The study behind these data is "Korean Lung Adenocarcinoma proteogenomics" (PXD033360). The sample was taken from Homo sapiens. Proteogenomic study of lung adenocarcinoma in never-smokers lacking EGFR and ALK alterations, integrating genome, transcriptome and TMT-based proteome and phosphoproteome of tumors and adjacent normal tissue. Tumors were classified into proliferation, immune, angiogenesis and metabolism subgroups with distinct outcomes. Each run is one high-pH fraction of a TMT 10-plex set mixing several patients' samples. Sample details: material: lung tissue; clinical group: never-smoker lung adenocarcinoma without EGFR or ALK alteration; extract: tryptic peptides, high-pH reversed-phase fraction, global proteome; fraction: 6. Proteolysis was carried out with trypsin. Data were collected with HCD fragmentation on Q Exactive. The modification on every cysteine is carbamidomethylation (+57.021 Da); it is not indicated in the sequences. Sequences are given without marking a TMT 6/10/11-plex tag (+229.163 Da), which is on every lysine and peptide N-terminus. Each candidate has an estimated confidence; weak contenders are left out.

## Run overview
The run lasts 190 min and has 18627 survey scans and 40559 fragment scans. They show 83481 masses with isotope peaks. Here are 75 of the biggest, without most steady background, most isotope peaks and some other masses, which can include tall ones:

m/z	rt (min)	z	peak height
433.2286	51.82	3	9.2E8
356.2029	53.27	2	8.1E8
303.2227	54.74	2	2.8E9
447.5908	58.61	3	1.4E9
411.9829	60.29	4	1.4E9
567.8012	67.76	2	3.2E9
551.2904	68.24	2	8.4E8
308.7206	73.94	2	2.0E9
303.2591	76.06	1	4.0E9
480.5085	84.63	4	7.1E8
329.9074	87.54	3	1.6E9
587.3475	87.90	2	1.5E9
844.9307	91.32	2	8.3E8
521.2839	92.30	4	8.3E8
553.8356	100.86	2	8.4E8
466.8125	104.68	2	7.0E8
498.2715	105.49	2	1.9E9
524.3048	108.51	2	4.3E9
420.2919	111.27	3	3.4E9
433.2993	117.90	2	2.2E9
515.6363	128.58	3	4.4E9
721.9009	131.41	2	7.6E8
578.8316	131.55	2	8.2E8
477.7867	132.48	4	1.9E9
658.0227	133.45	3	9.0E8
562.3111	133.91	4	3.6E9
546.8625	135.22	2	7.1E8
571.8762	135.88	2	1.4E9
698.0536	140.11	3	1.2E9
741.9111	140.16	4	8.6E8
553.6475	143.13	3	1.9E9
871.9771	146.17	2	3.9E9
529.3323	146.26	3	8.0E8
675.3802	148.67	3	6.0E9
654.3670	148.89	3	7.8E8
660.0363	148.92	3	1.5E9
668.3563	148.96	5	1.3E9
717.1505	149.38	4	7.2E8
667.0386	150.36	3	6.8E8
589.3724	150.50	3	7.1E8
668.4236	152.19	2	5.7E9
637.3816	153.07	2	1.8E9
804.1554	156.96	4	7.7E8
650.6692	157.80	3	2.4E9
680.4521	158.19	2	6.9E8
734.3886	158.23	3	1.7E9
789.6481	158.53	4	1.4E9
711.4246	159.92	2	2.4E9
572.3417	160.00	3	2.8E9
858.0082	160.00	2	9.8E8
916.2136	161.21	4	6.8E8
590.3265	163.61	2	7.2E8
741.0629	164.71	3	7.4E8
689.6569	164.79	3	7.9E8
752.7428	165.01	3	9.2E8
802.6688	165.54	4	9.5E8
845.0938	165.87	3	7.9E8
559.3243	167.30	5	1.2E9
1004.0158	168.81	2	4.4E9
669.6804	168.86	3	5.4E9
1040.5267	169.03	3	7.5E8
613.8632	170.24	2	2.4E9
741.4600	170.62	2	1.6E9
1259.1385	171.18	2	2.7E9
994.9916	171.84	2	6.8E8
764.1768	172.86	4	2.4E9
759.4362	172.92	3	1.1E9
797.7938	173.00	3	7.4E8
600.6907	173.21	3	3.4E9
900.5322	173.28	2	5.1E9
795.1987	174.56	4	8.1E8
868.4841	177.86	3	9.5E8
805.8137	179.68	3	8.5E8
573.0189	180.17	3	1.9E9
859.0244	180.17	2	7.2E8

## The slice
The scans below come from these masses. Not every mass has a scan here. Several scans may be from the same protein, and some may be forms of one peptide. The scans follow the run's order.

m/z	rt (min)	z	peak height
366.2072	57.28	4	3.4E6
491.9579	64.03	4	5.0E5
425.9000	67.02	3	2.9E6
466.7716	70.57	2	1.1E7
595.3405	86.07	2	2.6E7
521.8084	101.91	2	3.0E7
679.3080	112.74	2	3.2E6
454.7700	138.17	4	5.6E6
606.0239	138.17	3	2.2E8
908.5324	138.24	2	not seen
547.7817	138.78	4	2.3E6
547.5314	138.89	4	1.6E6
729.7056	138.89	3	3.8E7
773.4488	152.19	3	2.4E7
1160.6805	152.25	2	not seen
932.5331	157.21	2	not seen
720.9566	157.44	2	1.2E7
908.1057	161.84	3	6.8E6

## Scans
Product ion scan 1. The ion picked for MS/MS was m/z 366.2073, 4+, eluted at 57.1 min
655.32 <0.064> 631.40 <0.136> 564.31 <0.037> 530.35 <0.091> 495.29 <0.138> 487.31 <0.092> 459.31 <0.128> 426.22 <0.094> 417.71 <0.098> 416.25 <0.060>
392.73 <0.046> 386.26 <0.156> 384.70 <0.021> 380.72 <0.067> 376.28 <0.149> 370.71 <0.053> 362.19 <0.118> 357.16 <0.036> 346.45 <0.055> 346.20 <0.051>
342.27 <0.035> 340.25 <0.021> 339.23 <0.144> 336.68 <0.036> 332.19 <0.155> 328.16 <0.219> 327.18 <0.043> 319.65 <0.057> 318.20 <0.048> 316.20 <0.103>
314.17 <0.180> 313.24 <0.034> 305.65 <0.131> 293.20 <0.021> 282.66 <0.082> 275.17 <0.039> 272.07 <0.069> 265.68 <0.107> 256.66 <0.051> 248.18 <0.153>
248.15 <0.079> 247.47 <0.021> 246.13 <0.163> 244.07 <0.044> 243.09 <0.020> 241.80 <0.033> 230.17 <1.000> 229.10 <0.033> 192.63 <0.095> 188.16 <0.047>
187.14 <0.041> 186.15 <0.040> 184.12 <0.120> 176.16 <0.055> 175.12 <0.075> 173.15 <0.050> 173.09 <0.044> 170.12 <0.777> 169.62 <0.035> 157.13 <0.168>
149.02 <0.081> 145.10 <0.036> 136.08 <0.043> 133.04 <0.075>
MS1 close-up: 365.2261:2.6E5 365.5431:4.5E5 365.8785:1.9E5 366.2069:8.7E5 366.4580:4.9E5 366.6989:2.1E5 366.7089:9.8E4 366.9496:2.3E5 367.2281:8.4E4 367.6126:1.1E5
Fragment annotation: nothing assigned
Top candidate: unidentified

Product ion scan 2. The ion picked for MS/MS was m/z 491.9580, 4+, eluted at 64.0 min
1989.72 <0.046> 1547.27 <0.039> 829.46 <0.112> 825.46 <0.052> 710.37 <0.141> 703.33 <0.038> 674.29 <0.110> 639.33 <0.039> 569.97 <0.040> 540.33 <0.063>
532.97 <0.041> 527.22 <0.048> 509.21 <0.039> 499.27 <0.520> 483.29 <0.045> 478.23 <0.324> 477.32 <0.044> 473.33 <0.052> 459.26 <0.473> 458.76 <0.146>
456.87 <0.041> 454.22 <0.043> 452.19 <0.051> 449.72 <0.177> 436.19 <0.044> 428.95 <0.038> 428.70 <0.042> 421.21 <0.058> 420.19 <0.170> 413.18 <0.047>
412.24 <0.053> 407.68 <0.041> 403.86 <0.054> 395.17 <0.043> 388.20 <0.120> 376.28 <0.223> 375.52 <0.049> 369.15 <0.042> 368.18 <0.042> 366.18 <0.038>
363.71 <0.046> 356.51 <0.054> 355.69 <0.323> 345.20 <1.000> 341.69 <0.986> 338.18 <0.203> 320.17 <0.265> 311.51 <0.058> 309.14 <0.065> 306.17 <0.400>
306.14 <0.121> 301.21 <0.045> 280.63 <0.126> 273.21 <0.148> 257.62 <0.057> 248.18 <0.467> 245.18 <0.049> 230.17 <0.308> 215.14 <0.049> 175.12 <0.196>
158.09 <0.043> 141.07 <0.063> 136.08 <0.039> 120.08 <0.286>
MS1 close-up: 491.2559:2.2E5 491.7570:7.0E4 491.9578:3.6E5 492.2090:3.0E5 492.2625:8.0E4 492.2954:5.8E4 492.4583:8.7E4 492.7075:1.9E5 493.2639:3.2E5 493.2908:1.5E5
Fragment annotation: nothing assigned
Top candidate: unassigned

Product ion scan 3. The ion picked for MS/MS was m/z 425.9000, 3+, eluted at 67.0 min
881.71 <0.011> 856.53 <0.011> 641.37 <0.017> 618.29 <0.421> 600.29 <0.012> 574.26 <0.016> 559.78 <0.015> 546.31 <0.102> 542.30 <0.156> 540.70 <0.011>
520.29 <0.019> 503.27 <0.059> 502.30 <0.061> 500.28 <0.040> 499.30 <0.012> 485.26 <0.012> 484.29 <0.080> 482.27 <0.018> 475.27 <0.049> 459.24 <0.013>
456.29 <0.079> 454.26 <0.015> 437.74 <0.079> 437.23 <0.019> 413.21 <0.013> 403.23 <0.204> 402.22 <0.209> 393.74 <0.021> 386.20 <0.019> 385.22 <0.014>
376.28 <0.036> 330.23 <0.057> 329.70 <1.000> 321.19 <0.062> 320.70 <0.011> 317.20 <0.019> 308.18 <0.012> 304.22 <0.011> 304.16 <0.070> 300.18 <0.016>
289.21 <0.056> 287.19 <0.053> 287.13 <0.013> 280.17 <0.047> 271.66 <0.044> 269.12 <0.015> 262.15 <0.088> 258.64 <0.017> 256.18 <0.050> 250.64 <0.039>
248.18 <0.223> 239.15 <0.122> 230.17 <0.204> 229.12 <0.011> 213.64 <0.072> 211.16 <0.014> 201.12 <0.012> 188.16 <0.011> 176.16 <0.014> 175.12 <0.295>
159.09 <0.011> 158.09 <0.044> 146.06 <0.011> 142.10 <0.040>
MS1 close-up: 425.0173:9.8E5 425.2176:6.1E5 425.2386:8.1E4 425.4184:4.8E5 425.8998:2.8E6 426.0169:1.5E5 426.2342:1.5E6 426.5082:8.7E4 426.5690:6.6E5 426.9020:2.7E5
Fragment annotation: 175.12 = y1 +R, 304.16 = y2 +E, 403.23 = y3 +V, 280.17 = y4 2+ +R, 329.70 = y5 2+ +V, 437.74 = y7 2+ +TD, 287.19 = b1 +G, 402.22 = b2 +D, 503.27 = b3 +T, 618.29 = b4 +D, 437.23 = b6 2+ +VR, 158.09 = y1-NH3, 287.13 = y2-NH3, 385.22 = y3-H2O, 386.20 = y3-NH3, 542.30 = y4-NH3, 271.66 = y4-NH3 2+, 641.37 = y5-NH3, 320.70 = y5-H2O 2+, 321.19 = y5-NH3 2+, 485.26 = b3-H2O, 600.29 = b4-H2O, 475.27 = a3, 201.12 = int(VE-CO), 229.12 = int(VE), 256.18 = int(VR), 484.29 = int(VRVE), 230.17 = whole tag
Top candidate: GDTDVRVER
Confidence in the match: 99%
From: Kunitz-type protease inhibitor 1 (SPINT1, O43278)

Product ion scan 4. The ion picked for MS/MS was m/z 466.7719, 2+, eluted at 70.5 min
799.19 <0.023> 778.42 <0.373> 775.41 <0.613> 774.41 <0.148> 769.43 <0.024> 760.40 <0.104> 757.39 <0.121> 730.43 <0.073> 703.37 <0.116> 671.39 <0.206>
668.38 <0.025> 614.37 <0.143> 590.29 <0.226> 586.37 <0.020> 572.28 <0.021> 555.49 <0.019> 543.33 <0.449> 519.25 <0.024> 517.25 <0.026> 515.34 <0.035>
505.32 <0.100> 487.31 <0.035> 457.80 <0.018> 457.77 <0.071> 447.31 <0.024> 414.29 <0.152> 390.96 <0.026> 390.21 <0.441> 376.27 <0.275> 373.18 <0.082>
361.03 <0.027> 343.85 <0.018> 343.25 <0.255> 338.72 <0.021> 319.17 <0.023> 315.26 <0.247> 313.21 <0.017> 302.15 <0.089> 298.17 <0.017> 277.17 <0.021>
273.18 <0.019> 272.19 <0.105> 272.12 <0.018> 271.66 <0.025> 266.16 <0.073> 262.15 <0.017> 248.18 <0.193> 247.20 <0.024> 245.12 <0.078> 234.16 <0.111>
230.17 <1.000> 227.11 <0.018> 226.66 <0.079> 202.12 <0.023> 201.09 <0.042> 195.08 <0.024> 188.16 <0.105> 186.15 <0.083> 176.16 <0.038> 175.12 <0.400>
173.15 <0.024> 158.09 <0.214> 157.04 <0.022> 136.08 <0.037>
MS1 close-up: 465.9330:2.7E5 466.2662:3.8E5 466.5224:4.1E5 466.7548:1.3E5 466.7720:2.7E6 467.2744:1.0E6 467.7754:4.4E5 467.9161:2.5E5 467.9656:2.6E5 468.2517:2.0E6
Fragment annotation: 175.12 = y1 +R, 262.15 = y2 +S, 319.17 = y3 +G, 390.21 = y4 +A, 519.25 = y5 +E, 590.29 = y6 +A, 343.25 = b1 +I, 414.29 = b2 +A, 543.33 = b3 +E, 614.37 = b4 +A, 671.39 = b5 +G, 158.09 = y1-NH3, 245.12 = y2-NH3, 302.15 = y3-NH3, 373.18 = y4-NH3, 572.28 = y6-H2O, 315.26 = a1, 515.34 = a3, 586.37 = a4, 457.77 = precursor-H2O 2+, 201.09 = int(AE), 272.12 = int(AEA), 230.17 = whole tag
Top candidate: IAEAGSR
Confidence in the match: 99%
From: Catenin alpha-1 (CTNNA1, P35221) (or a close relative)

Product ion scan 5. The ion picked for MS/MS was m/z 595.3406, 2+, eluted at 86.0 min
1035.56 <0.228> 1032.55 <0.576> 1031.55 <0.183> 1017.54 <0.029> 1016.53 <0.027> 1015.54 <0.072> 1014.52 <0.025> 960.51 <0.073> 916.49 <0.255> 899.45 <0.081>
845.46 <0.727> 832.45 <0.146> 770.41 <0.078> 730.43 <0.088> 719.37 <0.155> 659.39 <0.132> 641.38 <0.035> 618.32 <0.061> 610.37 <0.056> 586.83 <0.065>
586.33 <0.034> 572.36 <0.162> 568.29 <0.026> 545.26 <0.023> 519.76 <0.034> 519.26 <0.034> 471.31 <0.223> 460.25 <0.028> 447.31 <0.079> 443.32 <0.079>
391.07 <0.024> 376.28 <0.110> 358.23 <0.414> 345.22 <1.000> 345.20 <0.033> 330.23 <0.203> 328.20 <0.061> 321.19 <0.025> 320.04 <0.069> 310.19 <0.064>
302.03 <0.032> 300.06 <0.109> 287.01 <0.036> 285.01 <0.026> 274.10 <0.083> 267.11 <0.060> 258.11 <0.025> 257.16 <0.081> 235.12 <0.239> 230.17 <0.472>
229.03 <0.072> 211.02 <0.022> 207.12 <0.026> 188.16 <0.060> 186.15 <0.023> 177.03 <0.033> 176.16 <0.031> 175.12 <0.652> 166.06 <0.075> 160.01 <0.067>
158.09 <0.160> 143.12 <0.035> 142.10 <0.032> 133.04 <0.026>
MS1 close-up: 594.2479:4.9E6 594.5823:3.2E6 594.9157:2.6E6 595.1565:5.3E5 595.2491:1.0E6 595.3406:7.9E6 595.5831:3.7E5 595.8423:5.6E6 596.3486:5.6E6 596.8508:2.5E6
Fragment annotation: 175.12 = y1 +R, 345.22 = y3 +AV, 460.25 = y4 +D, 618.32 = y6 +SA, 719.37 = y7 +T, 832.45 = y8 +I, 358.23 = b1 +Q, 471.31 = b2 +I, 572.36 = b3 +T, 659.39 = b4 +S, 730.43 = b5 +A, 845.46 = b6 +D, 916.49 = b7 +A, 158.09 = y1-NH3, 257.16 = y2-NH3, 328.20 = y3-NH3, 641.38 = b4-H2O, 330.23 = a1, 443.32 = a2, 586.33 = precursor-H2O 2+, 586.83 = precursor-NH3 2+, 258.11 = int(ADA), 274.10 = int(SAD), 230.17 = whole tag
Top candidate: QITSADAVR
Confidence in the match: 99%
From: Echinoderm microtubule-associated protein-like 2 (EML2, O95834)

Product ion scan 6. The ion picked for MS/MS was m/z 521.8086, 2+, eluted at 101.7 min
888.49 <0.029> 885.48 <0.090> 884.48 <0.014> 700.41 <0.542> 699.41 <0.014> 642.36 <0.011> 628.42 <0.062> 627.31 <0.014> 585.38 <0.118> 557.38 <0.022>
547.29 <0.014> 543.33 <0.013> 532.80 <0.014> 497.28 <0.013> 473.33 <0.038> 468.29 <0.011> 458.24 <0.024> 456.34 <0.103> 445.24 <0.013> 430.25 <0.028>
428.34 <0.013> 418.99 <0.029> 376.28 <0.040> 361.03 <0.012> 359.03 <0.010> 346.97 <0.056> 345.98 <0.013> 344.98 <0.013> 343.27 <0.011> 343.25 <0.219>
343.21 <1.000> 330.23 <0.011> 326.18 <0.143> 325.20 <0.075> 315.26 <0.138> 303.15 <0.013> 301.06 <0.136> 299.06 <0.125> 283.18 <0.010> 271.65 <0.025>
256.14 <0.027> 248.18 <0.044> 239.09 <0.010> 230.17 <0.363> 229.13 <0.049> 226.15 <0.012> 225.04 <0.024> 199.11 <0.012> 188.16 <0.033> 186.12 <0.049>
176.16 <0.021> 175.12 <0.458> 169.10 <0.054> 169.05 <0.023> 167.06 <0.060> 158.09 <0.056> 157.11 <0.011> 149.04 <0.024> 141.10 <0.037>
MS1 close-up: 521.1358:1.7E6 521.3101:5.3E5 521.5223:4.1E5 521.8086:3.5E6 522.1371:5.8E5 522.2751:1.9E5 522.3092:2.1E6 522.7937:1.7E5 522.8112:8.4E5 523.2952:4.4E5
Fragment annotation: 175.12 = y1 +R, 343.21 = y3 +PA, 458.24 = y4 +D, 343.25 = b1 +I, 456.34 = b2 +I, 585.38 = b3 +E, 700.41 = b4 +D, 157.11 = y1-H2O, 158.09 = y1-NH3, 229.13 = y2-NH3, 325.20 = y3-H2O, 326.18 = y3-NH3, 315.26 = a1, 428.34 = a2, 557.38 = a3, 141.10 = int(PA-CO), 169.10 = int(PA), 230.17 = whole tag
Top candidate: IIEDPAR
Confidence in the match: 95%
From: Echinoderm microtubule-associated protein-like 2 (EML2, O95834)

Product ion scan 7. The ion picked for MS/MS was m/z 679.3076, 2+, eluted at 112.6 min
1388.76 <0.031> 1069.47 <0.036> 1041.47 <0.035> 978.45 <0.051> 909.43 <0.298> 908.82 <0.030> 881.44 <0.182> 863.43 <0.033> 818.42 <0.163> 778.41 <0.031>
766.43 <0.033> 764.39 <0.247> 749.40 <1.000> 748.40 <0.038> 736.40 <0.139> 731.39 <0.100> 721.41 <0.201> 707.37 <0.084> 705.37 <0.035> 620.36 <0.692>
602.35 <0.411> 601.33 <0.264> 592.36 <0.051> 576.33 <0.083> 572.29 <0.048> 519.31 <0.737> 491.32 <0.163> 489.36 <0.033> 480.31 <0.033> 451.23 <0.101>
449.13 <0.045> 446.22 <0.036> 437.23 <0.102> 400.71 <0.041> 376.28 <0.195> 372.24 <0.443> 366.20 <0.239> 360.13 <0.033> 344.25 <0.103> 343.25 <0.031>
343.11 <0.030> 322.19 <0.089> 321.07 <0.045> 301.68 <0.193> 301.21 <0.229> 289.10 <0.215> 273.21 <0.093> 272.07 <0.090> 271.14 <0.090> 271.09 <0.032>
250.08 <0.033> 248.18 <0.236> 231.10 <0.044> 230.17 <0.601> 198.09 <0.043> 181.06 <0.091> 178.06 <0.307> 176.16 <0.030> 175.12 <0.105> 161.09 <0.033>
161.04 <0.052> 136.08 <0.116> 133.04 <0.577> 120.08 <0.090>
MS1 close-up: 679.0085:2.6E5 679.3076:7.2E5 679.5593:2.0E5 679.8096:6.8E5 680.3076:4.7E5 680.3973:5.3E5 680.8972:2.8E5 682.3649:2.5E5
Fragment annotation: nothing assigned
Top candidate: unassigned

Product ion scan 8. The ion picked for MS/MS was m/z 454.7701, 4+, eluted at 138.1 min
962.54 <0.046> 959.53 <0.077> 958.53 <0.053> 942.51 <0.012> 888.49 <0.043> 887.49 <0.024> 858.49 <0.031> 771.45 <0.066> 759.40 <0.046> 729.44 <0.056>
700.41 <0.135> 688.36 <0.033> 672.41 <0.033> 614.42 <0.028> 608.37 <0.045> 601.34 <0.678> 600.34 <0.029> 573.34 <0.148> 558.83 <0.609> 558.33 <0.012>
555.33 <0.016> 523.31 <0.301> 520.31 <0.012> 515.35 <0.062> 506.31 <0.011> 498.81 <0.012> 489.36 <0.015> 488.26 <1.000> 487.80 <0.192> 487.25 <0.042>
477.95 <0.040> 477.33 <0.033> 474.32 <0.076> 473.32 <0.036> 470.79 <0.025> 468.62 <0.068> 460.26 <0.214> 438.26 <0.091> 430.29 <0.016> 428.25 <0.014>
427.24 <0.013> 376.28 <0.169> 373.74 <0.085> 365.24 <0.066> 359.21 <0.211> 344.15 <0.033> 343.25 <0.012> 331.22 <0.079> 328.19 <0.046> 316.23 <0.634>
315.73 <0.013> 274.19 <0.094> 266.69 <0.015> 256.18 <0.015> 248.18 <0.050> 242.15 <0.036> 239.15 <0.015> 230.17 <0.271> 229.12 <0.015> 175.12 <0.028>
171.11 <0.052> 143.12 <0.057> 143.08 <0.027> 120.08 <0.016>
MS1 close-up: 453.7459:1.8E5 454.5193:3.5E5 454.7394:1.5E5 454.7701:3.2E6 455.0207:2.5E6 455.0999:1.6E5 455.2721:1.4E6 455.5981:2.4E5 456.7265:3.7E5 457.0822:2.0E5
Fragment annotation: 376.28 = y1 +K, 266.69 = y2 2+ +R, 316.23 = y3 2+ +V, 373.74 = y4 2+ +D, 438.26 = y5 2+ +E, 487.80 = y6 2+ +V, 523.31 = y7 2+ +A, 558.83 = y8 2+ +A, 608.37 = y9 2+ +V, 359.21 = b1 +E, 488.26 = b2 +E, 601.34 = b3 +L, 700.41 = b4 +V, 771.45 = b5 +A, 515.35 = y2-NH3, 614.42 = y3-NH3, 858.49 = y5-NH3, 331.22 = a1, 460.26 = a2, 573.34 = a3, 672.41 = a4, 143.08 = int(AA), 143.12 = int(VA-CO), 171.11 = int(VA), 229.12 = int(VE), 242.15 = int(VAA), 256.18 = int(VR), 344.15 = int(VED), 230.17 = whole tag
Top candidate: EELVAAVEDVRK
Confidence in the match: 99%
From: Catenin alpha-1 (CTNNA1, P35221) (or a close relative)

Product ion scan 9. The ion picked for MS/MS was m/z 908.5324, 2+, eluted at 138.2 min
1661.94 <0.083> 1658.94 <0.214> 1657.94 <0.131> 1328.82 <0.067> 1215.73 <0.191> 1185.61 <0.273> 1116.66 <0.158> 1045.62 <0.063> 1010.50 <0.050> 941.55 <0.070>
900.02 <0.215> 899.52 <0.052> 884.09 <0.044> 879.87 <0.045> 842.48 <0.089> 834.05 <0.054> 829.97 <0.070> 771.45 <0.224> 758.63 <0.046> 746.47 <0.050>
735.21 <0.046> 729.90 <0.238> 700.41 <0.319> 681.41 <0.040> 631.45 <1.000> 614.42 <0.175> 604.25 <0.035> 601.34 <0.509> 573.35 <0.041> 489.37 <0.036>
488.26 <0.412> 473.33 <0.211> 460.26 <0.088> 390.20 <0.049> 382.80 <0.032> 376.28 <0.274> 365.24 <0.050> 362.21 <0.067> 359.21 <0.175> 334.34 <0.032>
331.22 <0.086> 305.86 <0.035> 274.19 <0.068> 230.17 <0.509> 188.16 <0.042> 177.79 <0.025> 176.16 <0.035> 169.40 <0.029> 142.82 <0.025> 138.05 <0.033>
The same neutral mass as scan 8, at another charge and at about the same time. Shared peaks include scan 8's b1, b2, b3, b4, b5 and y1.
Fragment annotation: 376.28 = y1 +K, 631.45 = y3 +VR, 746.47 = y4 +D, 1045.62 = y7 +AVE, 1116.66 = y8 +A, 1215.73 = y9 +V, 1328.82 = y10 +L, 359.21 = b1 +E, 488.26 = b2 +E, 601.34 = b3 +L, 700.41 = b4 +V, 771.45 = b5 +A, 842.48 = b6 +A, 941.55 = b7 +V, 1185.61 = b9 +ED, 614.42 = y3-NH3, 331.22 = a1, 460.26 = a2, 573.35 = a3, 899.52 = precursor-H2O 2+, 900.02 = precursor-NH3 2+, 230.17 = whole tag
Top candidate: EELVAAVEDVRK
Confidence in the match: 99%
From: Catenin alpha-1 (CTNNA1, P35221) (or a close relative)

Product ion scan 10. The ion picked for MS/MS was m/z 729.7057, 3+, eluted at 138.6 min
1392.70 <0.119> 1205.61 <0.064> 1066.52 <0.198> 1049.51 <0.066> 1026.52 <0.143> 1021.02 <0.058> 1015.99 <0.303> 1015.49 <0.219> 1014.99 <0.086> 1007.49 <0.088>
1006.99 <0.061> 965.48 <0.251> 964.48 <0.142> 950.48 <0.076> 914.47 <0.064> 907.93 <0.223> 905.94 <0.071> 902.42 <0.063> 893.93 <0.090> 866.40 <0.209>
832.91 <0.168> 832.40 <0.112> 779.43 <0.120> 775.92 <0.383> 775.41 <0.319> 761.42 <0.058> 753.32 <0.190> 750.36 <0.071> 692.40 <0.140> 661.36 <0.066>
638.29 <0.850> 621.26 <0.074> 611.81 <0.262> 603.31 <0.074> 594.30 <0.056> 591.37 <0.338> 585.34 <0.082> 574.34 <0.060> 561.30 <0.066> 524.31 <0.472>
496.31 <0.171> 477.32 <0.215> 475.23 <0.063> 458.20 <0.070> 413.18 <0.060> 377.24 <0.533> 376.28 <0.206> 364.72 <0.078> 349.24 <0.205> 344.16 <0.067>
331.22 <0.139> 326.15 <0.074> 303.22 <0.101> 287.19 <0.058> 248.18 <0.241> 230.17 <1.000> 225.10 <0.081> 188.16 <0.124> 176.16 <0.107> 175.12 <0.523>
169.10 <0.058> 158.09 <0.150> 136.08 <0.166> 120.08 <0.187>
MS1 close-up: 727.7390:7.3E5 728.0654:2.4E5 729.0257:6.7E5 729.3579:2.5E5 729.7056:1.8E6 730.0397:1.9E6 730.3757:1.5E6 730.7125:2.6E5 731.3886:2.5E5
Fragment annotation: 175.12 = y1 +R, 475.23 = y4 +NGE, 638.29 = y5 +Y, 753.32 = y6 +D, 866.40 = y7 +I, 1066.52 = y9 +TV, 832.40 = y15 2+, 905.94 = y16 2+ +F, 377.24 = b1 +F, 524.31 = b2 +F, 692.40 = b4 +PA, 779.43 = b5 +S, 561.30 = b8 2+ +ADR, 661.36 = b10 2+ +TV, 775.41 = b12 2+ +ID, 1006.99 = b16 2+, 158.09 = y1-NH3, 344.16 = y3-NH3, 458.20 = y4-NH3, 621.26 = y5-NH3, 761.42 = b5-H2O, 1205.61 = b9-NH3, 603.31 = b9-NH3 2+, 349.24 = a1, 496.31 = a2, 169.10 = int(PA), 120.08 = immonium F, 136.08 = immonium Y, 230.17 = whole tag, 775.92 = b12 2+ M+1, 832.91 = y15 2+ M+1, 1007.49 = b16 2+ M+1
Top candidate: FFPASADRTVIDYNGER
Confidence in the match: 99%
From: Protein disulfide-isomerase (P4HB, P07237)

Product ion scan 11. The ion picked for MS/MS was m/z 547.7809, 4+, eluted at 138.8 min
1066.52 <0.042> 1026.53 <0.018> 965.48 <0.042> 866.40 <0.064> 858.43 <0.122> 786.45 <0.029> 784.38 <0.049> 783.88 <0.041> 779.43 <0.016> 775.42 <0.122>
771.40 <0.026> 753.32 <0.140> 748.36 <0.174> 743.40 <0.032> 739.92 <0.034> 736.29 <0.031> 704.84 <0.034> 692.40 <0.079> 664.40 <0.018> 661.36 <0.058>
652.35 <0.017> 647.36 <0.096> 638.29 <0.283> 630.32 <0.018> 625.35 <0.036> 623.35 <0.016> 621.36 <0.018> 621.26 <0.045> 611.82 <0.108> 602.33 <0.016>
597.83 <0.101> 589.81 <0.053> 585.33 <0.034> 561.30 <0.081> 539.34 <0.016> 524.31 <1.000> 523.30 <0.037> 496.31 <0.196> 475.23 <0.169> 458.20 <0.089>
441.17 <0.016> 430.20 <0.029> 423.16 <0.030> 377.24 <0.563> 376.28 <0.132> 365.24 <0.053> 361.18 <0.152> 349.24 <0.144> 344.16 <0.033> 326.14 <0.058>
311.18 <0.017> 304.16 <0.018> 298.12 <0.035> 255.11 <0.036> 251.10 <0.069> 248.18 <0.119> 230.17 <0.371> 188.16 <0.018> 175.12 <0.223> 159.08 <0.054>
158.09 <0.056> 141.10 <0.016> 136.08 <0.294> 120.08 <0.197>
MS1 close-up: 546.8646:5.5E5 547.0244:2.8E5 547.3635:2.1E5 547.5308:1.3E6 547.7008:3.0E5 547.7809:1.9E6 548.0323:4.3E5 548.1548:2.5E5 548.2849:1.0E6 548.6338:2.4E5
Fragment annotation: 175.12 = y1 +R, 304.16 = y2 +E, 361.18 = y3 +G, 475.23 = y4 +N, 638.29 = y5 +Y, 753.32 = y6 +D, 866.40 = y7 +I, 1066.52 = y9 +TV, 704.84 = y12 2+ +ADR, 748.36 = y13 2+ +S, 783.88 = y14 2+ +A, 377.24 = b1 +F, 524.31 = b2 +F, 621.36 = b3 +P, 692.40 = b4 +A, 779.43 = b5 +S, 561.30 = b8 2+ +ADR, 611.82 = b9 2+ +T, 661.36 = b10 2+ +V, 775.42 = b12 2+ +ID, 158.09 = y1-NH3, 344.16 = y3-NH3, 458.20 = y4-NH3, 621.26 = y5-NH3, 736.29 = y6-NH3, 652.35 = b10-H2O 2+, 349.24 = a1, 496.31 = a2, 664.40 = a4, 159.08 = int(AS), 430.20 = int(SADR), 120.08 = immonium F, 136.08 = immonium Y, 230.17 = whole tag, 784.38 = y14 2+ M+1
Top candidate: FFPASADRTVIDYNGER as its M+1 isotope
Confidence in the match: 99%
From: Protein disulfide-isomerase (P4HB, P07237)

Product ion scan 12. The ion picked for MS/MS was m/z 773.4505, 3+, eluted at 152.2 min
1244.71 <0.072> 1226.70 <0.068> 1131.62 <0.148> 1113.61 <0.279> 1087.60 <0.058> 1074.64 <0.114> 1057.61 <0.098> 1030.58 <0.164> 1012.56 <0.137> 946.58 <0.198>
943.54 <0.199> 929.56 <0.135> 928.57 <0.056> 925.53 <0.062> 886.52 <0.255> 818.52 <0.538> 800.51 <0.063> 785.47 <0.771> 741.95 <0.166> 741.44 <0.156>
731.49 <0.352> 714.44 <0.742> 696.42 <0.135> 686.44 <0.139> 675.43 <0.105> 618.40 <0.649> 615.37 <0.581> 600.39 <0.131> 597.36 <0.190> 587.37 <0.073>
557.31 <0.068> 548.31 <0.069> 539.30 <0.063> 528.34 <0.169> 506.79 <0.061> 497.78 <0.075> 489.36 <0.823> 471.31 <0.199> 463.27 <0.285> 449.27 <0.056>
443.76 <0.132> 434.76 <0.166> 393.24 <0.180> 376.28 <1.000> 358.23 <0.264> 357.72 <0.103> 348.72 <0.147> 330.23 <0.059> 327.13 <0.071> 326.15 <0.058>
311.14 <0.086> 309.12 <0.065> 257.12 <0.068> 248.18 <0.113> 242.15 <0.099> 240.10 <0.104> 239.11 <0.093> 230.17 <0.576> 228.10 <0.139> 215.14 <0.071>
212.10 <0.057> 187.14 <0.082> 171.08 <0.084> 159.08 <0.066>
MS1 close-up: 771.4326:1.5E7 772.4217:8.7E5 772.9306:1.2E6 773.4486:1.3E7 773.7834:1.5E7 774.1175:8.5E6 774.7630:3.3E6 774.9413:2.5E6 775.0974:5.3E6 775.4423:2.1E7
Fragment annotation: 376.28 = y1 +K, 489.36 = y2 +L, 618.40 = y3 +E, 731.49 = y4 +L, 818.52 = y5 +S, 946.58 = y6 +Q, 1074.64 = y7 +Q, 358.23 = b1 +Q, 471.31 = b2 +L, 528.34 = b3 +G, 615.37 = b4 +S, 714.44 = b5 +V, 785.47 = b6 +A, 886.52 = b7 +T, 943.54 = b8 +G, 1030.58 = b9 +S, 1131.62 = b10 +T, 1244.71 = b11 +L, 600.39 = y3-H2O, 800.51 = y5-H2O, 928.57 = y6-H2O, 929.56 = y6-NH3, 1057.61 = y7-NH3, 597.36 = b4-H2O, 696.42 = b5-H2O, 925.53 = b8-H2O, 1012.56 = b9-H2O, 1113.61 = b10-H2O, 1226.70 = b11-H2O, 330.23 = a1, 587.37 = a4, 686.44 = a5, 159.08 = int(TG), 187.14 = int(TL-CO), 215.14 = int(TL), 242.15 = int(LQ), 257.12 = int(QQ), 230.17 = whole tag
Top candidate: QLGSVATGSTLQQSLELK
Confidence in the match: 99%
From: Gamma-tubulin complex component 2 (TUBGCP2, Q9BSJ2)

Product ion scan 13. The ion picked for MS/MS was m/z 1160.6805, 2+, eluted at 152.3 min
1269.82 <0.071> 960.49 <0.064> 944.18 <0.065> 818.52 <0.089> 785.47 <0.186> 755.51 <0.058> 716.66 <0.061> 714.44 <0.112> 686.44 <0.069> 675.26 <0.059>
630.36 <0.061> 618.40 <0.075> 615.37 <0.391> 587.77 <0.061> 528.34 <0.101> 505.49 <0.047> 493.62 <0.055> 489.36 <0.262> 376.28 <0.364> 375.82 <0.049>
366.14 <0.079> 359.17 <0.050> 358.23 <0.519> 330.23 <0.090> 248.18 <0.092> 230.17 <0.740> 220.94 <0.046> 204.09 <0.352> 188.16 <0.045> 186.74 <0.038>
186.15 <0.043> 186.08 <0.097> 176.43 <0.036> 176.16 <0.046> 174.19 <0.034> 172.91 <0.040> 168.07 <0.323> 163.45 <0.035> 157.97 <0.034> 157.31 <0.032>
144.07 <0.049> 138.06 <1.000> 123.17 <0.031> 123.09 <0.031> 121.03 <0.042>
Fragment annotation: 376.28 = y1 +K, 489.36 = y2 +L, 618.40 = y3 +E, 818.52 = y5 +SL, 358.23 = b1 +Q, 528.34 = b3 +LG, 615.37 = b4 +S, 714.44 = b5 +V, 785.47 = b6 +A, 330.23 = a1, 686.44 = a5, 230.17 = whole tag
Top candidate: QLGSVATGSTLQQSLELK as its M+2 isotope
Confidence in the match: 90%
From: Gamma-tubulin complex component 2 (TUBGCP2, Q9BSJ2)

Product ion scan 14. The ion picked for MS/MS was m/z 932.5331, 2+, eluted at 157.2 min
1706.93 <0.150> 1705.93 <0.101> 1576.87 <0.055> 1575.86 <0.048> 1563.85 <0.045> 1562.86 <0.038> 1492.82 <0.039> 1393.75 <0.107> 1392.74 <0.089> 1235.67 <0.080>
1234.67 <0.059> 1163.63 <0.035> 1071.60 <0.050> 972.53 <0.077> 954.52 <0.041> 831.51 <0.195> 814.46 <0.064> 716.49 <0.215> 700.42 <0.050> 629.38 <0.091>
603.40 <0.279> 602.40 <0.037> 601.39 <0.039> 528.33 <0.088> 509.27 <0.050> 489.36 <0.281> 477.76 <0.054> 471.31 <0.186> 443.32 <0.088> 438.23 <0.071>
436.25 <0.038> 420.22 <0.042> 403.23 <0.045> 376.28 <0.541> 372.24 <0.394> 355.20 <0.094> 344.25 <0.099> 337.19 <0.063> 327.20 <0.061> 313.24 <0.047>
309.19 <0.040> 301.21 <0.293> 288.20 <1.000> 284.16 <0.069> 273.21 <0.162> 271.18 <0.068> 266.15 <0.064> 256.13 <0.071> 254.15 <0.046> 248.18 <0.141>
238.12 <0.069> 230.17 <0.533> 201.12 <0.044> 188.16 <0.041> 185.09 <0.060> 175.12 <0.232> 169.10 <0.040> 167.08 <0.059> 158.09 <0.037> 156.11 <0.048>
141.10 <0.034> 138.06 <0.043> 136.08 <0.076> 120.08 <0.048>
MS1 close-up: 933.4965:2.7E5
Fragment annotation: 175.12 = y1 +R, 288.20 = y2 +L, 403.23 = y3 +D, 1163.63 = y10, 1392.74 = y13 +GTA, 1562.86 = y15 +AV, 301.21 = b1 +A, 372.24 = b2 +A, 471.31 = b3 +V, 528.33 = b4 +G, 629.38 = b5 +T, 700.42 = b6 +A, 814.46 = b7 +N, 972.53 = b9 +GT, 1071.60 = b10 +V, 1234.67 = b11 +Y, 1575.86 = b14 +LLD, 158.09 = y1-NH3, 271.18 = y2-NH3, 954.52 = b9-H2O, 273.21 = a1, 344.25 = a2, 443.32 = a3, 601.39 = a5, 201.12 = int(TV), 136.08 = immonium Y, 230.17 = whole tag, 1235.67 = b11 M+1, 1393.75 = y13 M+1, 1563.85 = y15 M+1, 1576.87 = b14 M+1
Top candidate: AAVGTANGTVYLLDLR as its M+1 isotope
Confidence in the match: 99%
From: Telomerase protein component 1 (TEP1, Q99973)

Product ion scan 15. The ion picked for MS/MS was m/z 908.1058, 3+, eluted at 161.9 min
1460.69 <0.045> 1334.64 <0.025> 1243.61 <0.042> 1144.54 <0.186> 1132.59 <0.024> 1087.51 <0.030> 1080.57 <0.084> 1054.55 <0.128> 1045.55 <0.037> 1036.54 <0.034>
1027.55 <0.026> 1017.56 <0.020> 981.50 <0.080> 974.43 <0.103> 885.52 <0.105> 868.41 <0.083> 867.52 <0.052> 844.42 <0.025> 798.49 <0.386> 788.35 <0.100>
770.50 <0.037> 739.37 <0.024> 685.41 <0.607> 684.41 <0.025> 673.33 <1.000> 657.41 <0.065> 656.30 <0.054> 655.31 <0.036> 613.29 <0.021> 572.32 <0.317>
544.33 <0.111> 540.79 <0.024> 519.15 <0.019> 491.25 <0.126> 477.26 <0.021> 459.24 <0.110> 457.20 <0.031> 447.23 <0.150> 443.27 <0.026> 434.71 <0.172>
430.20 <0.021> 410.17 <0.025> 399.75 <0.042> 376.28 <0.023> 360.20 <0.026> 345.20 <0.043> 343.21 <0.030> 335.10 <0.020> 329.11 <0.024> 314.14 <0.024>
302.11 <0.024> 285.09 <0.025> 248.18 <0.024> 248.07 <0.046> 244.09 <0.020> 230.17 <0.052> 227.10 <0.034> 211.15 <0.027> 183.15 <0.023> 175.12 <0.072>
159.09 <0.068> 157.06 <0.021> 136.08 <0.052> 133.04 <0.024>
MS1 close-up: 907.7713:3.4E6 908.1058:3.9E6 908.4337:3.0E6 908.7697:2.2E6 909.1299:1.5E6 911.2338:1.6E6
Fragment annotation: 175.12 = y1 +R, 360.20 = y3 +GQ, 447.23 = y4 +S, 673.33 = y6 +PE, 788.35 = y7 +D, 974.43 = y8 +W, 1087.51 = y9 +L, 1144.54 = y10 +G, 1243.61 = y11 +V, 345.20 = b1 +D, 459.24 = b2 +N, 572.32 = b3 +L, 685.41 = b4 +L, 798.49 = b5 +I, 885.52 = b6 +S, 1045.55 = b7 +C, 1132.59 = b8 +S, 1334.64 = b10 +SD, 430.20 = y4-NH3, 655.31 = y6-H2O, 656.30 = y6-NH3, 867.52 = b6-H2O, 1027.55 = b7-H2O, 1460.69 = b12-H2O, 544.33 = a3, 657.41 = a4, 770.50 = a5, 1017.56 = a7, 227.10 = int(PE), 248.07 = int(SC), 302.11 = int(WD), 314.14 = int(PES), 335.10 = int(SCS), 133.04 = immonium C(cam), 159.09 = immonium W, 230.17 = whole tag
Top candidate: DNLLISCSSDGSVGLWDPESGQR as its M+1 isotope
Confidence in the match: 99%
From: Telomerase protein component 1 (TEP1, Q99973)

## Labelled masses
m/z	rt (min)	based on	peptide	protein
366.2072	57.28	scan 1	not assigned	-
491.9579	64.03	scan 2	not assigned	-
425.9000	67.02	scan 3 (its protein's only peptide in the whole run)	GDTDVRVER	SPINT1 (rests on one peptide)
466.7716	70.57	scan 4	IAEAGSR	CTNNA1 (or a close relative)
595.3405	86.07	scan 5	QITSADAVR	EML2
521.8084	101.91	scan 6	IIEDPAR	EML2
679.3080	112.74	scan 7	not assigned	-
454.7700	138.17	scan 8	EELVAAVEDVRK	CTNNA1 (or a close relative)
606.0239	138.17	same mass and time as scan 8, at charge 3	EELVAAVEDVRK	CTNNA1 (or a close relative)
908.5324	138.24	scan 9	EELVAAVEDVRK	CTNNA1 (or a close relative)
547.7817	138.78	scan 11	FFPASADRTVIDYNGER as its M+1 isotope	P4HB
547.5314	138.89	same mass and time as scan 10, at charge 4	FFPASADRTVIDYNGER	P4HB
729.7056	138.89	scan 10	FFPASADRTVIDYNGER	P4HB
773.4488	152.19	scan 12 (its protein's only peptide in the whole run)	QLGSVATGSTLQQSLELK	TUBGCP2 (rests on one peptide)
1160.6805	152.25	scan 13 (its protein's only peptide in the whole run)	QLGSVATGSTLQQSLELK as its M+2 isotope	TUBGCP2 (rests on one peptide)
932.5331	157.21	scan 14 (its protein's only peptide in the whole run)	AAVGTANGTVYLLDLR as its M+1 isotope	TEP1 (rests on one peptide)
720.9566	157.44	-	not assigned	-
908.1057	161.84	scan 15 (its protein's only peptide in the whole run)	DNLLISCSSDGSVGLWDPESGQR as its M+1 isotope	TEP1 (rests on one peptide)

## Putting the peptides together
- Scans 4, 8 and 9: 2 peptides of Catenin alpha-1 (CTNNA1, P35221). These scans cover residues 88-99 and 749-755 of its 906 residues. Each could also come from a close relative.
- Scans 5 and 6: 2 peptides of Echinoderm microtubule-associated protein-like 2 (EML2, O95834). These scans cover residues 416-422 and 540-548 of its 649 residues.
- Scans 14 and 15: 2 peptides of Telomerase protein component 1 (TEP1, Q99973). These scans cover residues 1691-1706 and 2118-2140 of its 2627 residues.